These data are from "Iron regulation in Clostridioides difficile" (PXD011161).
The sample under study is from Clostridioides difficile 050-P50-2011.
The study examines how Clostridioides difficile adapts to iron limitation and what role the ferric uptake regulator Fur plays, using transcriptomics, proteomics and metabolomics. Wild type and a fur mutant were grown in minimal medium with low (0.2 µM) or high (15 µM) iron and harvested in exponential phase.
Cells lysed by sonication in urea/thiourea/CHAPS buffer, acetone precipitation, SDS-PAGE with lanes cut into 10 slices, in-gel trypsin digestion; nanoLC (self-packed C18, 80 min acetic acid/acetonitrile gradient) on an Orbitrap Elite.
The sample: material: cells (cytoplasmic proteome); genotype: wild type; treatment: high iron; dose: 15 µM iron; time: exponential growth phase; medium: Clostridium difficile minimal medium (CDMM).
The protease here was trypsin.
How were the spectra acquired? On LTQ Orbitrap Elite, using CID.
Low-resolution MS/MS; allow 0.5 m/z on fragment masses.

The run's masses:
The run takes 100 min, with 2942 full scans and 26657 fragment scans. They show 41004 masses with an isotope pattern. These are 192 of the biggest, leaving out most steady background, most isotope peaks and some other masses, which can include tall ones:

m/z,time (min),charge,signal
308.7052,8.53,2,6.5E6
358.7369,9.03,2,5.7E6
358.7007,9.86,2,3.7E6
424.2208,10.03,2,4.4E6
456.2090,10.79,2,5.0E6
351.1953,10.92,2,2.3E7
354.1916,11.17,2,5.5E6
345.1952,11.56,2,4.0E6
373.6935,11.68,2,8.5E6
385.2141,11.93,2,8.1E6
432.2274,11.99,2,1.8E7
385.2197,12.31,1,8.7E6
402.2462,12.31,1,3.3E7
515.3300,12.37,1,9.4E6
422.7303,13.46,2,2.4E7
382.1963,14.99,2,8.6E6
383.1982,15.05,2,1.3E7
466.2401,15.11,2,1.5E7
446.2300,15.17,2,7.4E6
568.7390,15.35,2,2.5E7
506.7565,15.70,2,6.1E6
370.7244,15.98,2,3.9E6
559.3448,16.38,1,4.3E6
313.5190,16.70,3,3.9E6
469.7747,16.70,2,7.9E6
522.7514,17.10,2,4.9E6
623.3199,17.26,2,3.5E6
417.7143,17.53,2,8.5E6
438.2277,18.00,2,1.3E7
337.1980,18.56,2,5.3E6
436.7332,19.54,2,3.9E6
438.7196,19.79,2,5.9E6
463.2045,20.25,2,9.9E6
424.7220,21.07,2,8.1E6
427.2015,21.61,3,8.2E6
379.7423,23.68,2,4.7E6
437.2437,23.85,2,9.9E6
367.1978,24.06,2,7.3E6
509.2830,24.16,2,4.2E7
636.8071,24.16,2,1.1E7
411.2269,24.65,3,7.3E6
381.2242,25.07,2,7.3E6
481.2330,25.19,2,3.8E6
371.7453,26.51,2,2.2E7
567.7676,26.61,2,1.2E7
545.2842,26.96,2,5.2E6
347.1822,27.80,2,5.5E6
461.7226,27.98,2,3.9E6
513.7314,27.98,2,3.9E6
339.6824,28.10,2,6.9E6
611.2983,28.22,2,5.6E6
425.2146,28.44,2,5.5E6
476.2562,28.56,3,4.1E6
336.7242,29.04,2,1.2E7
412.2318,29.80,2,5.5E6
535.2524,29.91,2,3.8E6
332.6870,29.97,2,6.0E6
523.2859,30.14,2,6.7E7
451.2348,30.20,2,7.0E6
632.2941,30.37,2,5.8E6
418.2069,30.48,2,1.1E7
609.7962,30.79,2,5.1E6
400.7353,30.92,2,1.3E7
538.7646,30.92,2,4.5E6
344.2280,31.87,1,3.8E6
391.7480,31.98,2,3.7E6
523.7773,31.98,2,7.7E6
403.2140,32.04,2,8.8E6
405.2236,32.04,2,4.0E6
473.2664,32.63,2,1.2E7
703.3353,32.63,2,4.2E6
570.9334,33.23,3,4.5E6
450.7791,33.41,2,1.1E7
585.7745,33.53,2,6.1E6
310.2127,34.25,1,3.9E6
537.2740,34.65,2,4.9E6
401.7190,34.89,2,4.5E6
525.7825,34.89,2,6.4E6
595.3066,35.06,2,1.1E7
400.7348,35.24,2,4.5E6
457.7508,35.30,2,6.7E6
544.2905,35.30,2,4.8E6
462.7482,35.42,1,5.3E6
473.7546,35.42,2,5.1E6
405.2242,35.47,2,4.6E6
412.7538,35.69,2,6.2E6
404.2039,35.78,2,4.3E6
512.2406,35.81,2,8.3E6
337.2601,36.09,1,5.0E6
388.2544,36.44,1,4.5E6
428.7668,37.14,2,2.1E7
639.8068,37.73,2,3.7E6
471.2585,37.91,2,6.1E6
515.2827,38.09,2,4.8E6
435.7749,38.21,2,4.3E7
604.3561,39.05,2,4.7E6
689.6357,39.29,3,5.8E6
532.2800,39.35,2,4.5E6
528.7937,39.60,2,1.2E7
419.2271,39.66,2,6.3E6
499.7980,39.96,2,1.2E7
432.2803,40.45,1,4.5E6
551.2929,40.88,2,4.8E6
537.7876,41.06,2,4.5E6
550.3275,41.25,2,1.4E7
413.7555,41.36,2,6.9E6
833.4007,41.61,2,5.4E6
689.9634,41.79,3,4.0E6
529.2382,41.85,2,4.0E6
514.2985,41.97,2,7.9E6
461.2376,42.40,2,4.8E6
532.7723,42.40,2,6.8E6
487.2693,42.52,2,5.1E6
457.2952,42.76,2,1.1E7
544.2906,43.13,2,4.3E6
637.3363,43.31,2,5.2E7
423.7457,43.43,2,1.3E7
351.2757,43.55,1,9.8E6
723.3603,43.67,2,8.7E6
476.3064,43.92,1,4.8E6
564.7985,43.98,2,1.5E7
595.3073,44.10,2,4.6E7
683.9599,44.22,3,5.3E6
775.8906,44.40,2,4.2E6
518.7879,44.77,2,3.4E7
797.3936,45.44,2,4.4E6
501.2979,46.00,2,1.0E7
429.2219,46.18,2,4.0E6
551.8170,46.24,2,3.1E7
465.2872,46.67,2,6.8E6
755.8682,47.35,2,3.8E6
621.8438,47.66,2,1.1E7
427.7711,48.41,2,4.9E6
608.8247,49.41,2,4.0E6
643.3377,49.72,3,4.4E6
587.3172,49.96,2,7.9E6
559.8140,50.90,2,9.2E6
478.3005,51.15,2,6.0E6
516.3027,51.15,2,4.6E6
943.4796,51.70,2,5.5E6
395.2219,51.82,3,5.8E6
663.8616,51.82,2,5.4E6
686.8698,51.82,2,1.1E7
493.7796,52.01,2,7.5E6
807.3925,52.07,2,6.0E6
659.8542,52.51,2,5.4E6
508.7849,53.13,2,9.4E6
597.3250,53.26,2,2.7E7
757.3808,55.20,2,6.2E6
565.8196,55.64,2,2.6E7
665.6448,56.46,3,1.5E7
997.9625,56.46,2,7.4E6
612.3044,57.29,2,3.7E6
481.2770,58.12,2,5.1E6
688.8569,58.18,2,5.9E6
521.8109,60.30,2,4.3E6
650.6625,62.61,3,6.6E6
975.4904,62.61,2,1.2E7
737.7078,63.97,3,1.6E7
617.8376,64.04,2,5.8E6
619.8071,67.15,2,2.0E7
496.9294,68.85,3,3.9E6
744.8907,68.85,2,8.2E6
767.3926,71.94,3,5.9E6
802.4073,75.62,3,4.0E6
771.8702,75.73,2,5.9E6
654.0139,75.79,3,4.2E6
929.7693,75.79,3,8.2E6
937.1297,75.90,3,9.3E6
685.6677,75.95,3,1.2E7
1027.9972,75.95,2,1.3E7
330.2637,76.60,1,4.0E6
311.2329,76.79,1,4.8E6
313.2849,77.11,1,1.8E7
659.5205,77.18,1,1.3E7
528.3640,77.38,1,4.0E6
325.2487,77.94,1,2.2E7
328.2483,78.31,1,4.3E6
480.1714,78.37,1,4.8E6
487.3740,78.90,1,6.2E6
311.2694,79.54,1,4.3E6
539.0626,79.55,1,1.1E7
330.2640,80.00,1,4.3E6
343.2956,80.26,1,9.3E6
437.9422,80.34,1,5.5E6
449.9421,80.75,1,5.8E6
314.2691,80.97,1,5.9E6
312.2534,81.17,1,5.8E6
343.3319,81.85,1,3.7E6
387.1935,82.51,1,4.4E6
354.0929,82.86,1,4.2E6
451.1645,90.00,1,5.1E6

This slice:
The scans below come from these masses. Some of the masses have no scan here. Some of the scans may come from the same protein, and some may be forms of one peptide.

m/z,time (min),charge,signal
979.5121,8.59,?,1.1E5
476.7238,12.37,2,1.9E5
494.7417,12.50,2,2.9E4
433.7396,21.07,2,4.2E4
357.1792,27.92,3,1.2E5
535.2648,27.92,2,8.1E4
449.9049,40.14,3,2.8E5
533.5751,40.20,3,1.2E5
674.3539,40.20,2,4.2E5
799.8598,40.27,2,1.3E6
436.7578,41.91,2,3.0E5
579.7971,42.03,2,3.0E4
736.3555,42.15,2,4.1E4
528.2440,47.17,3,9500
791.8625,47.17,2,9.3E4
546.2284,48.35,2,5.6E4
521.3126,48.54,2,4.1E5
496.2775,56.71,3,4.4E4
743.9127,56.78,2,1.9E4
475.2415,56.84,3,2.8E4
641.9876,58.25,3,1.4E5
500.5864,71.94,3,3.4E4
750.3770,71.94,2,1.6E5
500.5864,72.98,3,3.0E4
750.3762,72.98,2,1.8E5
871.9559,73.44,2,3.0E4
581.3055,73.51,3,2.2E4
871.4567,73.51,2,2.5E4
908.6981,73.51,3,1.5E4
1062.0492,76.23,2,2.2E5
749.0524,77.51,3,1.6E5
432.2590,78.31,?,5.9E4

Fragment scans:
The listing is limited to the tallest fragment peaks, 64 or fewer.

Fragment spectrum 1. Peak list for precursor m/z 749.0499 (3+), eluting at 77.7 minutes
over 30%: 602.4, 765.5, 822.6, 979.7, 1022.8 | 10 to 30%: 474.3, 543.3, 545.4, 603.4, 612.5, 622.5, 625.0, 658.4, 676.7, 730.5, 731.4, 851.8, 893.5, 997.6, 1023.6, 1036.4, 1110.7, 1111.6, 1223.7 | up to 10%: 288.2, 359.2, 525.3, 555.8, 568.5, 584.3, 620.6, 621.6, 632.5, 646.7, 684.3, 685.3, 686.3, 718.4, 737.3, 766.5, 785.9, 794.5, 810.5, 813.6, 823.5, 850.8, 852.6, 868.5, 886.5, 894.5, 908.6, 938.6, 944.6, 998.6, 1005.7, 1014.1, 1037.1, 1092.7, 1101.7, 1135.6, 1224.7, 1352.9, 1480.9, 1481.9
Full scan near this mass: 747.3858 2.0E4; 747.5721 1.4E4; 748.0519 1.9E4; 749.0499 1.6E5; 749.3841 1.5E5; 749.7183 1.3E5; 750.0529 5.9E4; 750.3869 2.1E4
Assigned peaks:
288.2 y2
359.2 y3
474.3 y4
525.3 b6-H2O
543.3 b6
545.4 y5
555.8 b11^2
568.5 y10^2
584.3 y6-H2O
602.4 y6
603.4 y6 isotope
612.5 b12^2
625.0 y11^2
658.4 b7
765.5 y7
766.5 y7 isotope
794.5 y14^2
813.6 b15-H2O^2
822.6 b15^2
850.8 b16^2
851.8 y15^2
868.5 b9
886.5 b17^2
893.5 y8
894.5 y8 isotope
908.6 y16^2
979.7 b19^2
997.6 b10
998.6 b10 isotope
1014.1 y19-H2O^2
1022.8 y19^2 or y9
1036.4 b20^2
1092.7 b11-H2O
1110.7 b11
1111.6 b11 isotope
1135.6 y10
1223.7 b12
1224.7 b12 isotope
1352.9 b13
1480.9 b14
1481.9 b14 isotope
Best hit: SLGN[+0.9840]GIDPLEIIEQYGADALR
Assignment confidence: 0.90

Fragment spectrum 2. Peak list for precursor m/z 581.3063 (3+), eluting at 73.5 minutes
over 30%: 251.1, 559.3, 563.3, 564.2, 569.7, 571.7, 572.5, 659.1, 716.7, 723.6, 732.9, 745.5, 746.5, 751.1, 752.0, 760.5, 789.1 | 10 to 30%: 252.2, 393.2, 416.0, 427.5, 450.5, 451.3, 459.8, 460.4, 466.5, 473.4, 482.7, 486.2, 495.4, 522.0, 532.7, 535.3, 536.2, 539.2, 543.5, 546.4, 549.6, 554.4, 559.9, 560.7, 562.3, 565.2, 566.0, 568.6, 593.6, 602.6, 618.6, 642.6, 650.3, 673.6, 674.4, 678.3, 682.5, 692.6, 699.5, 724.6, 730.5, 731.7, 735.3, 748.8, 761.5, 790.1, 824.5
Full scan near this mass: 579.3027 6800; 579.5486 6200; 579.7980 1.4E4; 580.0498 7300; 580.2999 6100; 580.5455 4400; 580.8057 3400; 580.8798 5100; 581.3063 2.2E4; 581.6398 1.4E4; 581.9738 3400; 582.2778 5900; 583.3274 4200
Assigned peaks:
251.1 a2
459.8 y9^2
460.4 y4
495.4 y10^2
535.3 b10^2
539.2 b4
559.3 y5
602.6 y12^2
659.1 y13^2
673.6 y6
732.9 y14^2
760.5 y7
761.5 y7 isotope
824.5 b7
Best hit: DYFITLASASNVEIAK
Assignment confidence: 0.99

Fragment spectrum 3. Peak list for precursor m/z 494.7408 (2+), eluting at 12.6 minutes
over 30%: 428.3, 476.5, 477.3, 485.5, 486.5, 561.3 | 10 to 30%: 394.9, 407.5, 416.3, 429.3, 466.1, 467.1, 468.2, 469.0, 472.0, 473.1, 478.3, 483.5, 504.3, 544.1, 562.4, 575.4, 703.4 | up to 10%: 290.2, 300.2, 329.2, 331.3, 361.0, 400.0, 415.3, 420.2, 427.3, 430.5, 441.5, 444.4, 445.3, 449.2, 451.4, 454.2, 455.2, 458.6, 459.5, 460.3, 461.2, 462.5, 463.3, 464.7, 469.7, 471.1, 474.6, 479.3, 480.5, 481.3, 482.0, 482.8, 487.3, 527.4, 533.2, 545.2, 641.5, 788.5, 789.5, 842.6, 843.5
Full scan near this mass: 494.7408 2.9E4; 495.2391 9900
Assigned peaks:
331.3 y3
394.9 y7^2
428.3 y4
429.3 y4 isotope
485.5 precursor-H2O^2
527.4 y5
544.1 b5-NH3
545.2 b5-NH3 isotope
561.3 b5
562.4 b5 isotope
788.5 y7
789.5 y7 isotope
Best hit: AEM[+15.9949]NVPPSK
Assignment confidence: 0.99

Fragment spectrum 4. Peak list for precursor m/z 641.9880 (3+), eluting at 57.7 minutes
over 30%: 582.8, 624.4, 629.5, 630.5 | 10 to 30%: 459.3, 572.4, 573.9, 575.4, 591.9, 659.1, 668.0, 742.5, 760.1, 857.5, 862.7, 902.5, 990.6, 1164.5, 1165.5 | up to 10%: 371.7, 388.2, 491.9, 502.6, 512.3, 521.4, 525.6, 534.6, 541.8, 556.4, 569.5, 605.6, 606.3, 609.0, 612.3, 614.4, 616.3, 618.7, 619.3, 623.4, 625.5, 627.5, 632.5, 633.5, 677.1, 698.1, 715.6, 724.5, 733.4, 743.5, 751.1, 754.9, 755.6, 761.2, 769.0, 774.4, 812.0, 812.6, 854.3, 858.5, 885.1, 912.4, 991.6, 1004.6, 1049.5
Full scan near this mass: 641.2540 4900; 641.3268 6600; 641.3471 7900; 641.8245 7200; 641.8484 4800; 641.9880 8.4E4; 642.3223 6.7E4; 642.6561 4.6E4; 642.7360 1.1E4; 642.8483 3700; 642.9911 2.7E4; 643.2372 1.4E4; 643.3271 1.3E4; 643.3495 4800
Assigned peaks:
459.3 y4
512.3 b5-H2O
572.4 y5
575.4 y15^3
582.8 b10-H2O^2
591.9 b10^2
624.4 y11^2
629.5 y6
630.5 y6 isotope
668.0 b12-H2O^2
698.1 y12^2
724.5 y7-H2O or b13-H2O^2
733.4 b13^2
742.5 y7
743.5 y7 isotope
754.9 y13^2
760.1 b14-H2O^2
769.0 b14^2
812.0 y14^2
857.5 y8
858.5 y8 isotope
862.7 y15^2
1004.6 y9
1164.5 b10-H2O
1165.5 b10-H2O isotope
Best hit: EATNNM[+15.9949]DKFDLGIALQK
Assignment confidence: 0.99

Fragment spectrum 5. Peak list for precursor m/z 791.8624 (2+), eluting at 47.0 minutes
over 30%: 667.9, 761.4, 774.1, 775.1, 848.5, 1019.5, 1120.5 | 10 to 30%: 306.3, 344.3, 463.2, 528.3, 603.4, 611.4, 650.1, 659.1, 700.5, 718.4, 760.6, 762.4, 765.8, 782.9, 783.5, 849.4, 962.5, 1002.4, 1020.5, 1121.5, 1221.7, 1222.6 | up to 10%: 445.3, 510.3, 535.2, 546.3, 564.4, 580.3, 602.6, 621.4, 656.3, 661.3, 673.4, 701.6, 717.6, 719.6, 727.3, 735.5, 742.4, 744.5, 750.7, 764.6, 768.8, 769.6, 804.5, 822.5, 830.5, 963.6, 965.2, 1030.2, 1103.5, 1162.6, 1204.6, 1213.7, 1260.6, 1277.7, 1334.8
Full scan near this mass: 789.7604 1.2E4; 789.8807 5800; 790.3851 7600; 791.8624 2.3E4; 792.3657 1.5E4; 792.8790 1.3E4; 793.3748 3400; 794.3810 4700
Assigned peaks:
306.3 y2
344.3 b3-H2O
445.3 b4-H2O
463.2 b4
510.3 y9^2
535.2 y4
546.3 b5-H2O
564.4 b5
603.4 b6-H2O
611.4 y11^2
621.4 b6
667.9 y12^2
717.6 b7-H2O
718.4 b7-NH3 or y13^2
735.5 b7
744.5 y6-NH3
761.4 y6
762.4 y6 isotope
782.9 precursor-H2O^2
804.5 b8-H2O
822.5 b8
830.5 y7-H2O
848.5 y7
849.4 y7 isotope
962.5 y8
963.6 y8 isotope
1002.4 y9-NH3
1019.5 y9
1020.5 y9 isotope
1103.5 y10-NH3
1120.5 y10
1121.5 y10 isotope
1162.6 b11
1204.6 y11-NH3
1221.7 y11
1222.6 y11 isotope
1260.6 b12-NH3
1277.7 b12
1334.8 y12
Best hit: FTLTTGNSPENDMR
Assignment confidence: 0.99

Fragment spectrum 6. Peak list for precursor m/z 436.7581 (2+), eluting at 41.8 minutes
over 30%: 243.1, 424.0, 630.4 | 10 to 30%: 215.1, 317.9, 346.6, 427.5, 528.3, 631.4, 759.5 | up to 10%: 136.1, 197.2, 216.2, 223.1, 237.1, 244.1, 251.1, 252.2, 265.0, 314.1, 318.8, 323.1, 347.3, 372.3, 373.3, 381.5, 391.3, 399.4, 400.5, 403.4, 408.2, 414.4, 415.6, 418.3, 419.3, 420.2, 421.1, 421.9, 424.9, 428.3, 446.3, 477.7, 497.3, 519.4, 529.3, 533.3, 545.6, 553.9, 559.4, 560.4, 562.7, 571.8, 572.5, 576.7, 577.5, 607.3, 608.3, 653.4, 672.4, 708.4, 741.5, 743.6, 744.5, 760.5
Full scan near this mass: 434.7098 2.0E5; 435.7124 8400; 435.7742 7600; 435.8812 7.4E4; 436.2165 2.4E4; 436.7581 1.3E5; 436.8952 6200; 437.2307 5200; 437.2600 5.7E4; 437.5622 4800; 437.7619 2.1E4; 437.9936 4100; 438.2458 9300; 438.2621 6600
Assigned peaks:
215.1 a2
243.1 b2
314.1 b3
446.3 y4
528.3 a5
559.4 y5
560.4 y5 isotope
630.4 y6
631.4 y6 isotope
708.4 b7-H2O
759.5 y7
760.5 y7 isotope
Best hit: IEAIELGK
Assignment confidence: 0.95

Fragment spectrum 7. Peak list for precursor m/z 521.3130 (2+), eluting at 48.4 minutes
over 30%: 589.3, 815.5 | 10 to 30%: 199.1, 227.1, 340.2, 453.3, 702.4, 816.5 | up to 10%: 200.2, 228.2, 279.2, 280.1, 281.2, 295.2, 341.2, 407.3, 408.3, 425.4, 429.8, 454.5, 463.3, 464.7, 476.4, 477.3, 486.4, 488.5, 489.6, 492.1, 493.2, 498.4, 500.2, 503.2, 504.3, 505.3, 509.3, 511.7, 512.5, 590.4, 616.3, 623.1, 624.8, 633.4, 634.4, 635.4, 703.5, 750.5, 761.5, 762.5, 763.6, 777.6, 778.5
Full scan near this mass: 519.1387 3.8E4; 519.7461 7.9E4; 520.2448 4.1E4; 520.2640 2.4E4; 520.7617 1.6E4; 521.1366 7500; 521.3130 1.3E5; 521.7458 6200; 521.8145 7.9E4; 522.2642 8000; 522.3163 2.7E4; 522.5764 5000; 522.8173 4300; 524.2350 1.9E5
Assigned peaks:
199.1 a2
227.1 b2
295.2 y5^2
340.2 b3
408.3 y7^2
425.4 a4
453.3 b4
454.5 b4 isotope
464.7 y8^2
512.5 precursor-H2O^2
589.3 y5
590.4 y5 isotope
702.4 y6
703.5 y6 isotope
815.5 y7
816.5 y7 isotope
Best hit: LIIIPSEEK
Assignment confidence: 0.98

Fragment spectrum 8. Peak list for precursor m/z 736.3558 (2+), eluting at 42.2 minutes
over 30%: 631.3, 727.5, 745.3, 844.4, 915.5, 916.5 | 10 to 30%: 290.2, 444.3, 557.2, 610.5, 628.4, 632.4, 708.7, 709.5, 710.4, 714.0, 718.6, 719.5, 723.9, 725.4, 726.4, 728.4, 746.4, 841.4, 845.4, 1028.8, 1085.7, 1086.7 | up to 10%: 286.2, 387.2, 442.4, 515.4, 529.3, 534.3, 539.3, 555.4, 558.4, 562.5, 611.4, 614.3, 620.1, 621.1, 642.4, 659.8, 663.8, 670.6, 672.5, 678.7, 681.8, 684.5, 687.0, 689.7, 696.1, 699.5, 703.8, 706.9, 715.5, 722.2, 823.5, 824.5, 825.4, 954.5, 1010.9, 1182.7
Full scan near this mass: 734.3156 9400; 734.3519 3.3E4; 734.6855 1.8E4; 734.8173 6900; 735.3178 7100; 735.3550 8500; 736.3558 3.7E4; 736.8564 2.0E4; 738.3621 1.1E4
Assigned peaks:
286.2 b3
290.2 y2
444.3 b5
529.3 a6
534.3 y4
539.3 b6-H2O
557.2 b6
558.4 b6 isotope
610.5 b7-H2O
611.4 b7-H2O isotope
614.3 y5-NH3
628.4 b7
631.3 y5
632.4 y5 isotope
699.5 a8
709.5 b8-H2O
710.4 b8-H2O isotope
745.3 y6
746.4 y6 isotope
823.5 b9-H2O
824.5 b9-NH3
825.4 b9-NH3 isotope
841.4 b9
844.4 y7
845.4 y7 isotope
915.5 y8
916.5 y8 isotope
1028.8 y9
1085.7 y10
1086.7 y10 isotope
1182.7 b12
Best hit: IGDTGIAVNPEDDR
Assignment confidence: 0.99

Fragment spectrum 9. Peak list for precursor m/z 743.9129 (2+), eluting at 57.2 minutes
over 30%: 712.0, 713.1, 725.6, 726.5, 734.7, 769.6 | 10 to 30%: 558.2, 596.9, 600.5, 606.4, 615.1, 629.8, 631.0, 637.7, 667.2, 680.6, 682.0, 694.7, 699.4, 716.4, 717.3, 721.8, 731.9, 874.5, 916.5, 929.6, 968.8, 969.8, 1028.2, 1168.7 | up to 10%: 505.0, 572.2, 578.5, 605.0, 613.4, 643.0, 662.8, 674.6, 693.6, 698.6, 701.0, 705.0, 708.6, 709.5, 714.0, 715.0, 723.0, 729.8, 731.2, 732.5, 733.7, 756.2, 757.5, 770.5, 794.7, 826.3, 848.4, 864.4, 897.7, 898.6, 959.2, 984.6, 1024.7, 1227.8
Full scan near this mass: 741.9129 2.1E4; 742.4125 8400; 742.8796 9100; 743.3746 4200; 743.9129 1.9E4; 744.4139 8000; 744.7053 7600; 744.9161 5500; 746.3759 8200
Assigned peaks:
572.2 b5-H2O
734.7 precursor-H2O^2
769.6 y7
770.5 y7 isotope
897.7 y8
968.8 y9
1227.8 b11
Best hit: M[+15.9949]EELAKPAIDILK
Assignment confidence: 0.90

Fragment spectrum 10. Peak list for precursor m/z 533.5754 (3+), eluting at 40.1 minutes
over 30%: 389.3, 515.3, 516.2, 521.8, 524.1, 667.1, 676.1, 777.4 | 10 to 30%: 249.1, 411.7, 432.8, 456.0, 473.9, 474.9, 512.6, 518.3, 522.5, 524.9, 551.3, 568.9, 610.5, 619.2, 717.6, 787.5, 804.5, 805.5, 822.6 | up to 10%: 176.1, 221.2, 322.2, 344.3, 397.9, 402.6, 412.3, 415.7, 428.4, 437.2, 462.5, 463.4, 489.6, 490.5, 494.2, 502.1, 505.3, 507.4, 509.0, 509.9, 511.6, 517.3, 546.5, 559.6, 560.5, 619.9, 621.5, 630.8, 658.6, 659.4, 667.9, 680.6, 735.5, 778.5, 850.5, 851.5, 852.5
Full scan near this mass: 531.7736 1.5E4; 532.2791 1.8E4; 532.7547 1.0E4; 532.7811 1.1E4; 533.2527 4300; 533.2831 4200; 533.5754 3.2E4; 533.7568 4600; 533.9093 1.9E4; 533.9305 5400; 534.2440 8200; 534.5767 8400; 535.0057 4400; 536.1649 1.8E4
Against scan 5, the neutral mass is about 15.99 Da heavier. Recurring here: that scan's b4, b6, b7 and b8. Moved by the same mass, divided by the ion's charge: that scan's y2 to 322.2, y4 to 551.3, y6 to 777.4, y9^2 to 518.3, y11^2 to 619.2.
Assigned peaks:
221.2 a2
249.1 b2
322.2 y2
344.3 b3-H2O
389.3 y6^2
411.7 b8^2
432.8 y7^2
437.2 y3
463.4 b4
516.2 b10-H2O^2
518.3 y9^2
546.5 b5-H2O
551.3 y4
568.9 y10^2
610.5 y11-H2O^2
619.2 y11^2
621.5 b6
667.1 y12-H2O^2
676.1 y12^2
735.5 b7
777.4 y6
778.5 y6 isotope
804.5 b8-H2O
822.6 b8
Best hit: FTLTTGNSPENDM[+15.9949]R
Assignment confidence: 0.99

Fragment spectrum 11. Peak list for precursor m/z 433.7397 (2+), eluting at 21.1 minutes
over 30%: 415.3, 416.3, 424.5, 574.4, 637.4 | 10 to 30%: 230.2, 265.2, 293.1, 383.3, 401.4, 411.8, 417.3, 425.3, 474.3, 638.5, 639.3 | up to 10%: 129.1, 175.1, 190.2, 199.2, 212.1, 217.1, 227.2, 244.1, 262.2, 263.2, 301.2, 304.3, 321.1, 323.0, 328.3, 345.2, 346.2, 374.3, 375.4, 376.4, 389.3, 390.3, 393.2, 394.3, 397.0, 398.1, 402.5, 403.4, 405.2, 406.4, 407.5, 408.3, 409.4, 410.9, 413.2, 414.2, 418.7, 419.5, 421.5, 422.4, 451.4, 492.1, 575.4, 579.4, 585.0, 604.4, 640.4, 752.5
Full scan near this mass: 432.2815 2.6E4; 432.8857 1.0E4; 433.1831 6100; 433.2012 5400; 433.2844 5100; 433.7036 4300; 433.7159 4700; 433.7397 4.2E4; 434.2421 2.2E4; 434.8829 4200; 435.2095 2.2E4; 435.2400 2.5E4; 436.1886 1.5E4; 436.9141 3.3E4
Assigned peaks:
175.1 y1
212.1 b2-H2O
230.2 b2
328.3 y3-NH3
345.2 y3
375.4 b3-H2O
383.3 y6^2
393.2 b3
424.5 precursor-H2O^2
474.3 y4
637.4 y5
638.5 y5 isotope
Best hit: TKYEIGR
Assignment confidence: 0.98

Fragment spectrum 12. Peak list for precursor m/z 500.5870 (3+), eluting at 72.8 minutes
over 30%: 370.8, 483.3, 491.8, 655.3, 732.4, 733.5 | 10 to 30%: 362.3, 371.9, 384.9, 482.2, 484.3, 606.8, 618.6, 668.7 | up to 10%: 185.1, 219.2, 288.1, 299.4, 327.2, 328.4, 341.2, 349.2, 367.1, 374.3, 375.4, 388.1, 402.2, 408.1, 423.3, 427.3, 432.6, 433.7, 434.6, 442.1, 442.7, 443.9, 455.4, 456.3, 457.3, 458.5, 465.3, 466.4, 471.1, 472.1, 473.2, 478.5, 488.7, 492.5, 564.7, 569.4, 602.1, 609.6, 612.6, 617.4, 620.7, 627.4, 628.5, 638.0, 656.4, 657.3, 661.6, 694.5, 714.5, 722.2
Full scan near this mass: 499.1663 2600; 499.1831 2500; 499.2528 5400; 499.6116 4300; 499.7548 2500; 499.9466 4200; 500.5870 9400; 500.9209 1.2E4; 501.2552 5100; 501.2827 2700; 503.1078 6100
Assigned peaks:
219.2 a2
384.9 b6^2
617.4 y5
620.7 b10^2
655.3 b5
656.4 b5 isotope
732.4 y6
733.5 y6 isotope
Best hit: FVFM[+15.9949]NIDEDIIK
Assignment confidence: 0.90

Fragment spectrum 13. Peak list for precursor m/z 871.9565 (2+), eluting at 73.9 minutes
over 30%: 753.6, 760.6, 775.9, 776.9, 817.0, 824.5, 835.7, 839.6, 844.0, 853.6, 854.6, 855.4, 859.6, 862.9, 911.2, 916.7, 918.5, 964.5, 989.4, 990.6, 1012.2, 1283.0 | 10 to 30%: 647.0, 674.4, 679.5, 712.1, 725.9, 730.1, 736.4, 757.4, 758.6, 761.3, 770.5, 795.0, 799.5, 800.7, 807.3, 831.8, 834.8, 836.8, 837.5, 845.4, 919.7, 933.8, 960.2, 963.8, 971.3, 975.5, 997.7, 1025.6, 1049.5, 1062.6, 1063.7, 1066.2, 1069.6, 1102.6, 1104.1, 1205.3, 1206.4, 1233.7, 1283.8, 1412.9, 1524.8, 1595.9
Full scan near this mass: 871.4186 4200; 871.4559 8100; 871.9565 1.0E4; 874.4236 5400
Assigned peaks:
753.6 b6
760.6 y7
824.5 b7
831.8 y8
862.9 precursor-H2O^2
918.5 y9
919.7 y9 isotope
964.5 b9-H2O
989.4 y10
990.6 y10 isotope
1069.6 b10
1102.6 y11
1283.0 b12
1524.8 b14
1595.9 b15
Best hit: DYFITLASASNVEIAK as its M+1 isotope
Assignment confidence: 0.99

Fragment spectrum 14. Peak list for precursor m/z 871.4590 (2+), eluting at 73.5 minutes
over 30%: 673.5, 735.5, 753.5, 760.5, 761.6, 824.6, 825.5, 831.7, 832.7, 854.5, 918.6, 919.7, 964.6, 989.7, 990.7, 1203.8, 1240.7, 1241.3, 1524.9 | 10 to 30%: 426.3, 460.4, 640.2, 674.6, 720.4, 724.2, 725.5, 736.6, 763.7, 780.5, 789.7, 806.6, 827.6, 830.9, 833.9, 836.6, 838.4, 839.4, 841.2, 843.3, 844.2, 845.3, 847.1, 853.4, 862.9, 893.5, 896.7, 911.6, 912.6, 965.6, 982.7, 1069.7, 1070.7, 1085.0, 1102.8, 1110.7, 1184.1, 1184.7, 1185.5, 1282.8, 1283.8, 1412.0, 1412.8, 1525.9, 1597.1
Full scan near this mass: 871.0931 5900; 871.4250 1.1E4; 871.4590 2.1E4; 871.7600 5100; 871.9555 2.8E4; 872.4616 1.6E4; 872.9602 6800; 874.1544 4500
The same neutral mass as scan 2, in a different charge state and at about the same time. The peaks in common include scan 2's b7, y4, y6 and y7.
Assigned peaks:
426.3 b3
460.4 y4
673.5 y6
674.6 y6 isotope
725.5 a6
735.5 b6-H2O
736.6 b6-H2O isotope
753.5 b6
760.5 y7
761.6 y7 isotope
806.6 b7-H2O
824.6 b7
831.7 y8
832.7 y8 isotope
893.5 b8-H2O
911.6 b8
918.6 y9
919.7 y9 isotope
964.6 b9-H2O
965.6 b9-H2O isotope
982.7 b9
989.7 y10
990.7 y10 isotope
1069.7 b10
1070.7 b10 isotope
1102.8 y11
1203.8 y12
1282.8 b12
1524.9 b14
1525.9 b14 isotope
Best hit: DYFITLASASNVEIAK
Assignment confidence: 0.90

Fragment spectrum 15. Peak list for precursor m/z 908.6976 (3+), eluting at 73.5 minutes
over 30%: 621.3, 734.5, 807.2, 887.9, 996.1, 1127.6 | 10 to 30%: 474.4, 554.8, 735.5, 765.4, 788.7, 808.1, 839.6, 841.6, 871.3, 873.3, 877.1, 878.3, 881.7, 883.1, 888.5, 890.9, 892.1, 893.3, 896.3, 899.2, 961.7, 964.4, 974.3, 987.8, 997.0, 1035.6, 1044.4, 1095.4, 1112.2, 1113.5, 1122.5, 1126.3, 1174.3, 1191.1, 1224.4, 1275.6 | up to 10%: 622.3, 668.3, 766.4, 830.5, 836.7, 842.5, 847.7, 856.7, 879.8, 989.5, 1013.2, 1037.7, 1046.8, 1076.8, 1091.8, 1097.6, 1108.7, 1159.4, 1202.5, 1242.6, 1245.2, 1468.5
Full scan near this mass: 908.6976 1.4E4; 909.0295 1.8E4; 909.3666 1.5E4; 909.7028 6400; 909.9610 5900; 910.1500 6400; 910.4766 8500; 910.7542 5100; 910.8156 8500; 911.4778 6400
Assigned peaks:
474.4 y4
554.8 y9^2
621.3 b10^2
734.5 b12-H2O^2
765.4 b6
807.2 y13^2
871.3 y14^2
987.8 b16^2
1035.6 b17-H2O^2
1037.7 y17^2
1044.4 b17^2
1095.4 b9-NH3 or y18^2
1108.7 y9
1112.2 b9
1159.4 y19^2
1224.4 b10-NH3 or y20^2
1275.6 b21^2
Best hit: YNEEDNM[+15.9949]AEEEDMMNLLM[+31.9898]EGIR
Assignment confidence: 0.20
Alternatives: YNEEDNMAEEEDM[+15.9949]MNLLM[+31.9898]EGIR 0.15; something else 0.65
The fragments leave the site open.

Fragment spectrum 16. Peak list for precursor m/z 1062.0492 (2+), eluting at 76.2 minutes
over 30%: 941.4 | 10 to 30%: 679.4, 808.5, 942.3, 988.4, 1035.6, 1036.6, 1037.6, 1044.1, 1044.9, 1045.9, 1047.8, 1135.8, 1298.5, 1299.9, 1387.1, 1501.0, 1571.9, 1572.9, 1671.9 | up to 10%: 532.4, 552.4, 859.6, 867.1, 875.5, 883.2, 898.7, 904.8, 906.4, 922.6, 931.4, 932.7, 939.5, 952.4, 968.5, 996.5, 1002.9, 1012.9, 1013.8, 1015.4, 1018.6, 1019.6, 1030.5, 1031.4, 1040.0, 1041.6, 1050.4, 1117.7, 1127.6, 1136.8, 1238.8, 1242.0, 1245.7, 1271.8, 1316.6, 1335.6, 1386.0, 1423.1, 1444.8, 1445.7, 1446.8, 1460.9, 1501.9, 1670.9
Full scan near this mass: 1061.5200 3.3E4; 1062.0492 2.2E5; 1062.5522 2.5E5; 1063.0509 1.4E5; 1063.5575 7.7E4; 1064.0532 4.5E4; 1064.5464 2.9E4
Assigned peaks:
532.4 y6
552.4 b5
679.4 y7
808.5 y8
941.4 y18^2
988.4 b9
1018.6 y10-H2O
1036.6 y10
1037.6 y10 isotope
1117.7 y11-H2O
1135.8 y11
1136.8 y11 isotope
1298.5 y12
1444.8 b13
1445.7 b13 isotope
1501.0 y14
1501.9 y14 isotope
1571.9 y15
1572.9 y15 isotope
1670.9 y16
Best hit: ELPIVADSYVDLEFGTGAVK
Assignment confidence: 0.99

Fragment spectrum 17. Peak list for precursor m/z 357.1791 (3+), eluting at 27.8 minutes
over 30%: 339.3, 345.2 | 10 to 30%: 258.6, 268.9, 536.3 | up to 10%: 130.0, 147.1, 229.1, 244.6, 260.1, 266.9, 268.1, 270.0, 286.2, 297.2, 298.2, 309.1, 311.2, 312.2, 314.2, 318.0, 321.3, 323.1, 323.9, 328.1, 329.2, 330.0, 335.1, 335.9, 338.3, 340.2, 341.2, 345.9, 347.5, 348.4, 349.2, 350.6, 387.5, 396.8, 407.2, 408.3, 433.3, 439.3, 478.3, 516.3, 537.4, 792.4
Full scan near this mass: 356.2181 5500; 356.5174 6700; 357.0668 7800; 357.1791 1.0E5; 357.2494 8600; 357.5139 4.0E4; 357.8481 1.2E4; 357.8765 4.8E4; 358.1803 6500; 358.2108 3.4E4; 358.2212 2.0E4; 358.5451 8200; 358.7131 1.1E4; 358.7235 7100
Assigned peaks:
147.1 y1
258.6 b4-H2O^2
268.9 y4^2
323.1 b5-H2O^2
396.8 b6-H2O^2
407.2 y3
408.3 y3 isotope
536.3 y4
537.4 y4 isotope
Best hit: EKFEEM[+15.9949]IK
Assignment confidence: 0.99

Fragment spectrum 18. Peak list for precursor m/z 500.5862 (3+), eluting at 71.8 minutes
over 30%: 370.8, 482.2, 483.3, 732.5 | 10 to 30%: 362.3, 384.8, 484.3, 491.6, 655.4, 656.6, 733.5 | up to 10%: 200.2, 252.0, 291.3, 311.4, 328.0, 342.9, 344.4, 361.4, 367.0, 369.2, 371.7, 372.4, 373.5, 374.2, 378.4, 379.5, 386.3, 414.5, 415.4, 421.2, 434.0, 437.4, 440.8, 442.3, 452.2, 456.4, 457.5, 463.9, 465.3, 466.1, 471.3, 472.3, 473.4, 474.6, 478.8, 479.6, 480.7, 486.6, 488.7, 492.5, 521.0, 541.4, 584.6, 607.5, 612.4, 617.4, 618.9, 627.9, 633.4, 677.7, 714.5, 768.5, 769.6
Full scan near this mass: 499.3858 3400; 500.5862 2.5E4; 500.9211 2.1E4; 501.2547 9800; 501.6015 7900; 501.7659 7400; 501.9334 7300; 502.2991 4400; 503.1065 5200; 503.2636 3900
Same precursor as scan 12. The peaks in common include scan 12's b5, b6^2, y5 and y6.
Assigned peaks:
384.8 b6^2
541.4 b4
617.4 y5
655.4 b5
656.6 b5 isotope
714.5 y6-H2O
732.5 y6
733.5 y6 isotope
768.5 b6
Best hit: FVFM[+15.9949]NIDEDIIK
Assignment confidence: 0.95

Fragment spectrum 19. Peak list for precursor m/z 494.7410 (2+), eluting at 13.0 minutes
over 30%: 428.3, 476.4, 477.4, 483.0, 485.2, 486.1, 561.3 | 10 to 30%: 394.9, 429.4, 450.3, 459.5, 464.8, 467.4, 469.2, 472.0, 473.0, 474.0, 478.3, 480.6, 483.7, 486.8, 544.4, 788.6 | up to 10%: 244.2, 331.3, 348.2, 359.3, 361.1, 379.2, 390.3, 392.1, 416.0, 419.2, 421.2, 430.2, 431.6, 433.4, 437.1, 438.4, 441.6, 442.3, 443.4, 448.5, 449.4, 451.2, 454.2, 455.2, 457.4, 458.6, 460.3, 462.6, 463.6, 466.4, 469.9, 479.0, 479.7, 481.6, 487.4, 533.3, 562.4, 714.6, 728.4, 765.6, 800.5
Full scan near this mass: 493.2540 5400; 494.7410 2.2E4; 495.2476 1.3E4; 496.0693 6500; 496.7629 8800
The same precursor as scan 3 and at about the same time. Recurring here: that scan's b5, y3, y4, y7 and y7^2.
Assigned peaks:
331.3 y3
348.2 b3
394.9 y7^2
428.3 y4
429.4 y4 isotope
459.5 y8^2
486.1 precursor-H2O^2
544.4 b5-NH3
561.3 b5
562.4 b5 isotope
788.6 y7
Best hit: AEM[+15.9949]NVPPSK
Assignment confidence: 0.95

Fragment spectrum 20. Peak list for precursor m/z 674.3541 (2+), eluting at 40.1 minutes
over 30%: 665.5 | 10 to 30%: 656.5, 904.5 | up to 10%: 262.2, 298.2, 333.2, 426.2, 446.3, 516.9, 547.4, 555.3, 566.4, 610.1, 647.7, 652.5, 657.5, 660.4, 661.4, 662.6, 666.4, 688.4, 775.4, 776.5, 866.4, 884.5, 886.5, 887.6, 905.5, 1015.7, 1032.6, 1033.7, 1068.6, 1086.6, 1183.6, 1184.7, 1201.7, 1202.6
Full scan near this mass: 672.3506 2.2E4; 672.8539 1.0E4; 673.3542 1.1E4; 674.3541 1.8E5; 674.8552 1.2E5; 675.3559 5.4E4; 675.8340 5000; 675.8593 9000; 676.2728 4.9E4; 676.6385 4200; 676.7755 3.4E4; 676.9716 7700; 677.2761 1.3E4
Assigned peaks:
262.2 y2
298.2 b3-H2O
333.2 y3
446.3 y4
516.9 y9^2
547.4 y5
555.3 b5-H2O
566.4 y10^2
610.1 y11^2
660.4 y6
661.4 y6 isotope
665.5 precursor-H2O^2
688.4 b6
775.4 y7
776.5 y7 isotope
884.5 b8-H2O
886.5 y8-H2O
904.5 y8
905.5 y8 isotope
1032.6 y9
1033.7 y9 isotope
1068.6 b10-H2O
1086.6 b10
1183.6 b11-H2O
Best hit: ESVKEDLTLADK
Assignment confidence: 0.99

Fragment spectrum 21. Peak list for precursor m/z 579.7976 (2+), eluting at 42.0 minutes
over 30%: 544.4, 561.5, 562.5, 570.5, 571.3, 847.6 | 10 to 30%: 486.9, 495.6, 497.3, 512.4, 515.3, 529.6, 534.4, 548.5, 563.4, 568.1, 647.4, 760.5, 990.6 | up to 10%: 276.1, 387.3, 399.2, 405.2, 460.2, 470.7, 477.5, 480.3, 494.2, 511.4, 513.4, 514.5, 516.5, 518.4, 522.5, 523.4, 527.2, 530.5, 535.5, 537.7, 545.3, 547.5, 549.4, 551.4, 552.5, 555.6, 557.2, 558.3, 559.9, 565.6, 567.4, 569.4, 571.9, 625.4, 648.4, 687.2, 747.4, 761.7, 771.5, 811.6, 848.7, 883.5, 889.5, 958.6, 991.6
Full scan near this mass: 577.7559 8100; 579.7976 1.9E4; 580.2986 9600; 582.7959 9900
Assigned peaks:
276.1 y2
387.3 y3-H2O
399.2 b4
405.2 y3
486.9 y8-H2O^2
512.4 b5
534.4 y4
535.5 y4 isotope
544.4 y9^2
570.5 precursor-H2O^2
625.4 b6
647.4 y5
648.4 y5 isotope
760.5 y6
847.6 y7
848.7 y7 isotope
883.5 b8
990.6 y8
991.6 y8 isotope
Best hit: APE[+14.0157]SLIEEEK
Assignment confidence: 0.90

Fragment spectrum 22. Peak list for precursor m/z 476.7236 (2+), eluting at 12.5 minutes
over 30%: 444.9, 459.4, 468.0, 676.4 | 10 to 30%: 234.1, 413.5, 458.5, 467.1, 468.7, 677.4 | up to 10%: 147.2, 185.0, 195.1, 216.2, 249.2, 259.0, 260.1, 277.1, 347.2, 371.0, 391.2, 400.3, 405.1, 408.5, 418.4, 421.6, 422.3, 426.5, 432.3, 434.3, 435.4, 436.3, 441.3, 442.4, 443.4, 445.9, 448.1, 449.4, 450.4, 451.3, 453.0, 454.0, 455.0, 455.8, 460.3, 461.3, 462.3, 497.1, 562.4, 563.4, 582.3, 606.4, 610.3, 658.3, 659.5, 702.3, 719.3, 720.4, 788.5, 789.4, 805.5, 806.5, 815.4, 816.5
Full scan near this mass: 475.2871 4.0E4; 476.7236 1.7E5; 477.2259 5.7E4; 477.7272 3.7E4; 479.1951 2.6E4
Assigned peaks:
147.2 y1
216.2 y2-H2O
234.1 y2
249.2 a2
277.1 b2
347.2 y3
391.2 b3
468.0 precursor-H2O^2
562.4 y5
563.4 y5 isotope
658.3 y6-H2O
659.5 y6-NH3
676.4 y6
677.4 y6 isotope
702.3 b6-NH3
719.3 b6
720.4 b6 isotope
805.5 y7
Best hit: M[+15.9949]ENTNLSK
Assignment confidence: 0.99

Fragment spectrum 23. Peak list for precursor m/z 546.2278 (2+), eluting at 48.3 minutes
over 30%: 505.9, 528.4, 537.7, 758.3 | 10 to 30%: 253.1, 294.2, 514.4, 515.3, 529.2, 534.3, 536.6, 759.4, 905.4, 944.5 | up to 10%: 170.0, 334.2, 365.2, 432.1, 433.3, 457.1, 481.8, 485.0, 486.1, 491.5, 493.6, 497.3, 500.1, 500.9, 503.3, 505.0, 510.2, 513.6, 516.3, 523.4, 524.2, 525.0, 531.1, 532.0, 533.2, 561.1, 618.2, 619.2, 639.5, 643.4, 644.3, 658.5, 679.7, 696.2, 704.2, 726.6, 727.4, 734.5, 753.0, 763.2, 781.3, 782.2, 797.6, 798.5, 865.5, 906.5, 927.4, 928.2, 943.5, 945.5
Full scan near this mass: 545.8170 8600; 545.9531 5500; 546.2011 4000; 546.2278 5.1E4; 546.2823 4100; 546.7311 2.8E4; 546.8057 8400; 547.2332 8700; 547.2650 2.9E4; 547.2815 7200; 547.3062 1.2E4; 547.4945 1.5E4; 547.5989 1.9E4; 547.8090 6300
Assigned peaks:
294.2 y2
334.2 b2
497.3 y4-NH3
514.4 y4
643.4 y5
644.3 y5 isotope
758.3 y6
759.4 y6 isotope
905.4 y7
906.5 y7 isotope
927.4 b7-H2O
Best hit: WM[+15.9949]DEGYFK
Assignment confidence: 0.99

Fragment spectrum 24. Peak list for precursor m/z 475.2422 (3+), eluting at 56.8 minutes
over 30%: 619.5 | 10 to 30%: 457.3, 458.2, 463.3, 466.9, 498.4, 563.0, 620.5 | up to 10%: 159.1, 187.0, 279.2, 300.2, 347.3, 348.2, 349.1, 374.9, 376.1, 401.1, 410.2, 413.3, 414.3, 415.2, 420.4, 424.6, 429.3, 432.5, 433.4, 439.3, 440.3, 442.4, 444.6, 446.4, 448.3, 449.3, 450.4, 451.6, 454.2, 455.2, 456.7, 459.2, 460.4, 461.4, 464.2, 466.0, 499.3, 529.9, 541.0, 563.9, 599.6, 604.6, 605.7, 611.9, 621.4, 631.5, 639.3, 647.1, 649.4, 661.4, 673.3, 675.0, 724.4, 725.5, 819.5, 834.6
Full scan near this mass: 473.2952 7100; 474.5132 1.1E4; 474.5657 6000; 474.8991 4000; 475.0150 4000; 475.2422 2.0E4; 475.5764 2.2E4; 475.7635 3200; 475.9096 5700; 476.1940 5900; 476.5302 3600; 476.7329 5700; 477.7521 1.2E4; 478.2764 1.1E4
Assigned peaks:
159.1 a2
187.0 b2
300.2 b3
413.3 y10^3
429.3 b4
498.4 y8^2
563.0 y9^2
619.5 y10^2
Best hit: GELEFVPDKFDK
Assignment confidence: 0.95

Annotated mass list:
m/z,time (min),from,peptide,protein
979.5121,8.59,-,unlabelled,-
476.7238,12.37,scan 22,M[+15.9949]ENTNLSK,valS
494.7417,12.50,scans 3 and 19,AEM[+15.9949]NVPPSK,valS
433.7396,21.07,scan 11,TKYEIGR,valS
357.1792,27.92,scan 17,EKFEEM[+15.9949]IK,valS
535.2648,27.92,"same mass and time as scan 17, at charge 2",EKFEEM[+15.9949]IK,valS
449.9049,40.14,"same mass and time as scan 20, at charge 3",ESVKEDLTLADK,valS
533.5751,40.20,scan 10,FTLTTGNSPENDM[+15.9949]R,valS
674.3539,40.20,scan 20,ESVKEDLTLADK,valS
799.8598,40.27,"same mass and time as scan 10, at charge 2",FTLTTGNSPENDM[+15.9949]R,valS
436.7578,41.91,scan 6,IEAIELGK,valS
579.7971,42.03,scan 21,APE[+14.0157]SLIEEEK,valS
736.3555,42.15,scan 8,IGDTGIAVNPEDDR,valS
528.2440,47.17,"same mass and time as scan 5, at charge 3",FTLTTGNSPENDMR,valS
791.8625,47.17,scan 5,FTLTTGNSPENDMR,valS
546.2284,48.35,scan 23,WM[+15.9949]DEGYFK,valS
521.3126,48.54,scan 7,LIIIPSEEK,valS
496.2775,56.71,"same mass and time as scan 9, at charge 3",M[+15.9949]EELAKPAIDILK,valS
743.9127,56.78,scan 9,M[+15.9949]EELAKPAIDILK,valS
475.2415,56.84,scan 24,GELEFVPDKFDK,valS
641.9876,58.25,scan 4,EATNNM[+15.9949]DKFDLGIALQK,valS
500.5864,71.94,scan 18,FVFM[+15.9949]NIDEDIIK,valS
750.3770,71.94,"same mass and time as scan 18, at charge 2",FVFM[+15.9949]NIDEDIIK,valS
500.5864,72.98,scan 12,FVFM[+15.9949]NIDEDIIK,valS
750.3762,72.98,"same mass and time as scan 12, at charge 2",FVFM[+15.9949]NIDEDIIK,valS
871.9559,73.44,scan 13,DYFITLASASNVEIAK as its M+1 isotope,valS
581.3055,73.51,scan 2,DYFITLASASNVEIAK,valS
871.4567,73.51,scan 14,DYFITLASASNVEIAK,valS
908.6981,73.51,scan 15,YNEEDNM[+15.9949]AEEEDMMNLLM[+31.9898]EGIR (only a guess),"valS, if the peptide is right"
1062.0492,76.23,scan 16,ELPIVADSYVDLEFGTGAVK,valS
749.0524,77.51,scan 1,SLGN[+0.9840]GIDPLEIIEQYGADALR,valS
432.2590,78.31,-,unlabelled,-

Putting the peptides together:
- Scans 1, 2, 3, 4, 5, 6, 7, 8, 9, 10, 11, 12, 13, 14, 16, 17, 18, 19, 20, 21, 22, 23 and 24: 18 peptides of Valine--tRNA ligase (valS, Q180A1). These scans cover residues 1-8, 23-30, 106-112, 227-240, 257-276, 367-379, 381-392, 531-565, 587-598, 603-614, 626-642, 747-755, 759-791, 854-863 and 867-874 of its 888 residues. Scan 15 may belong here too.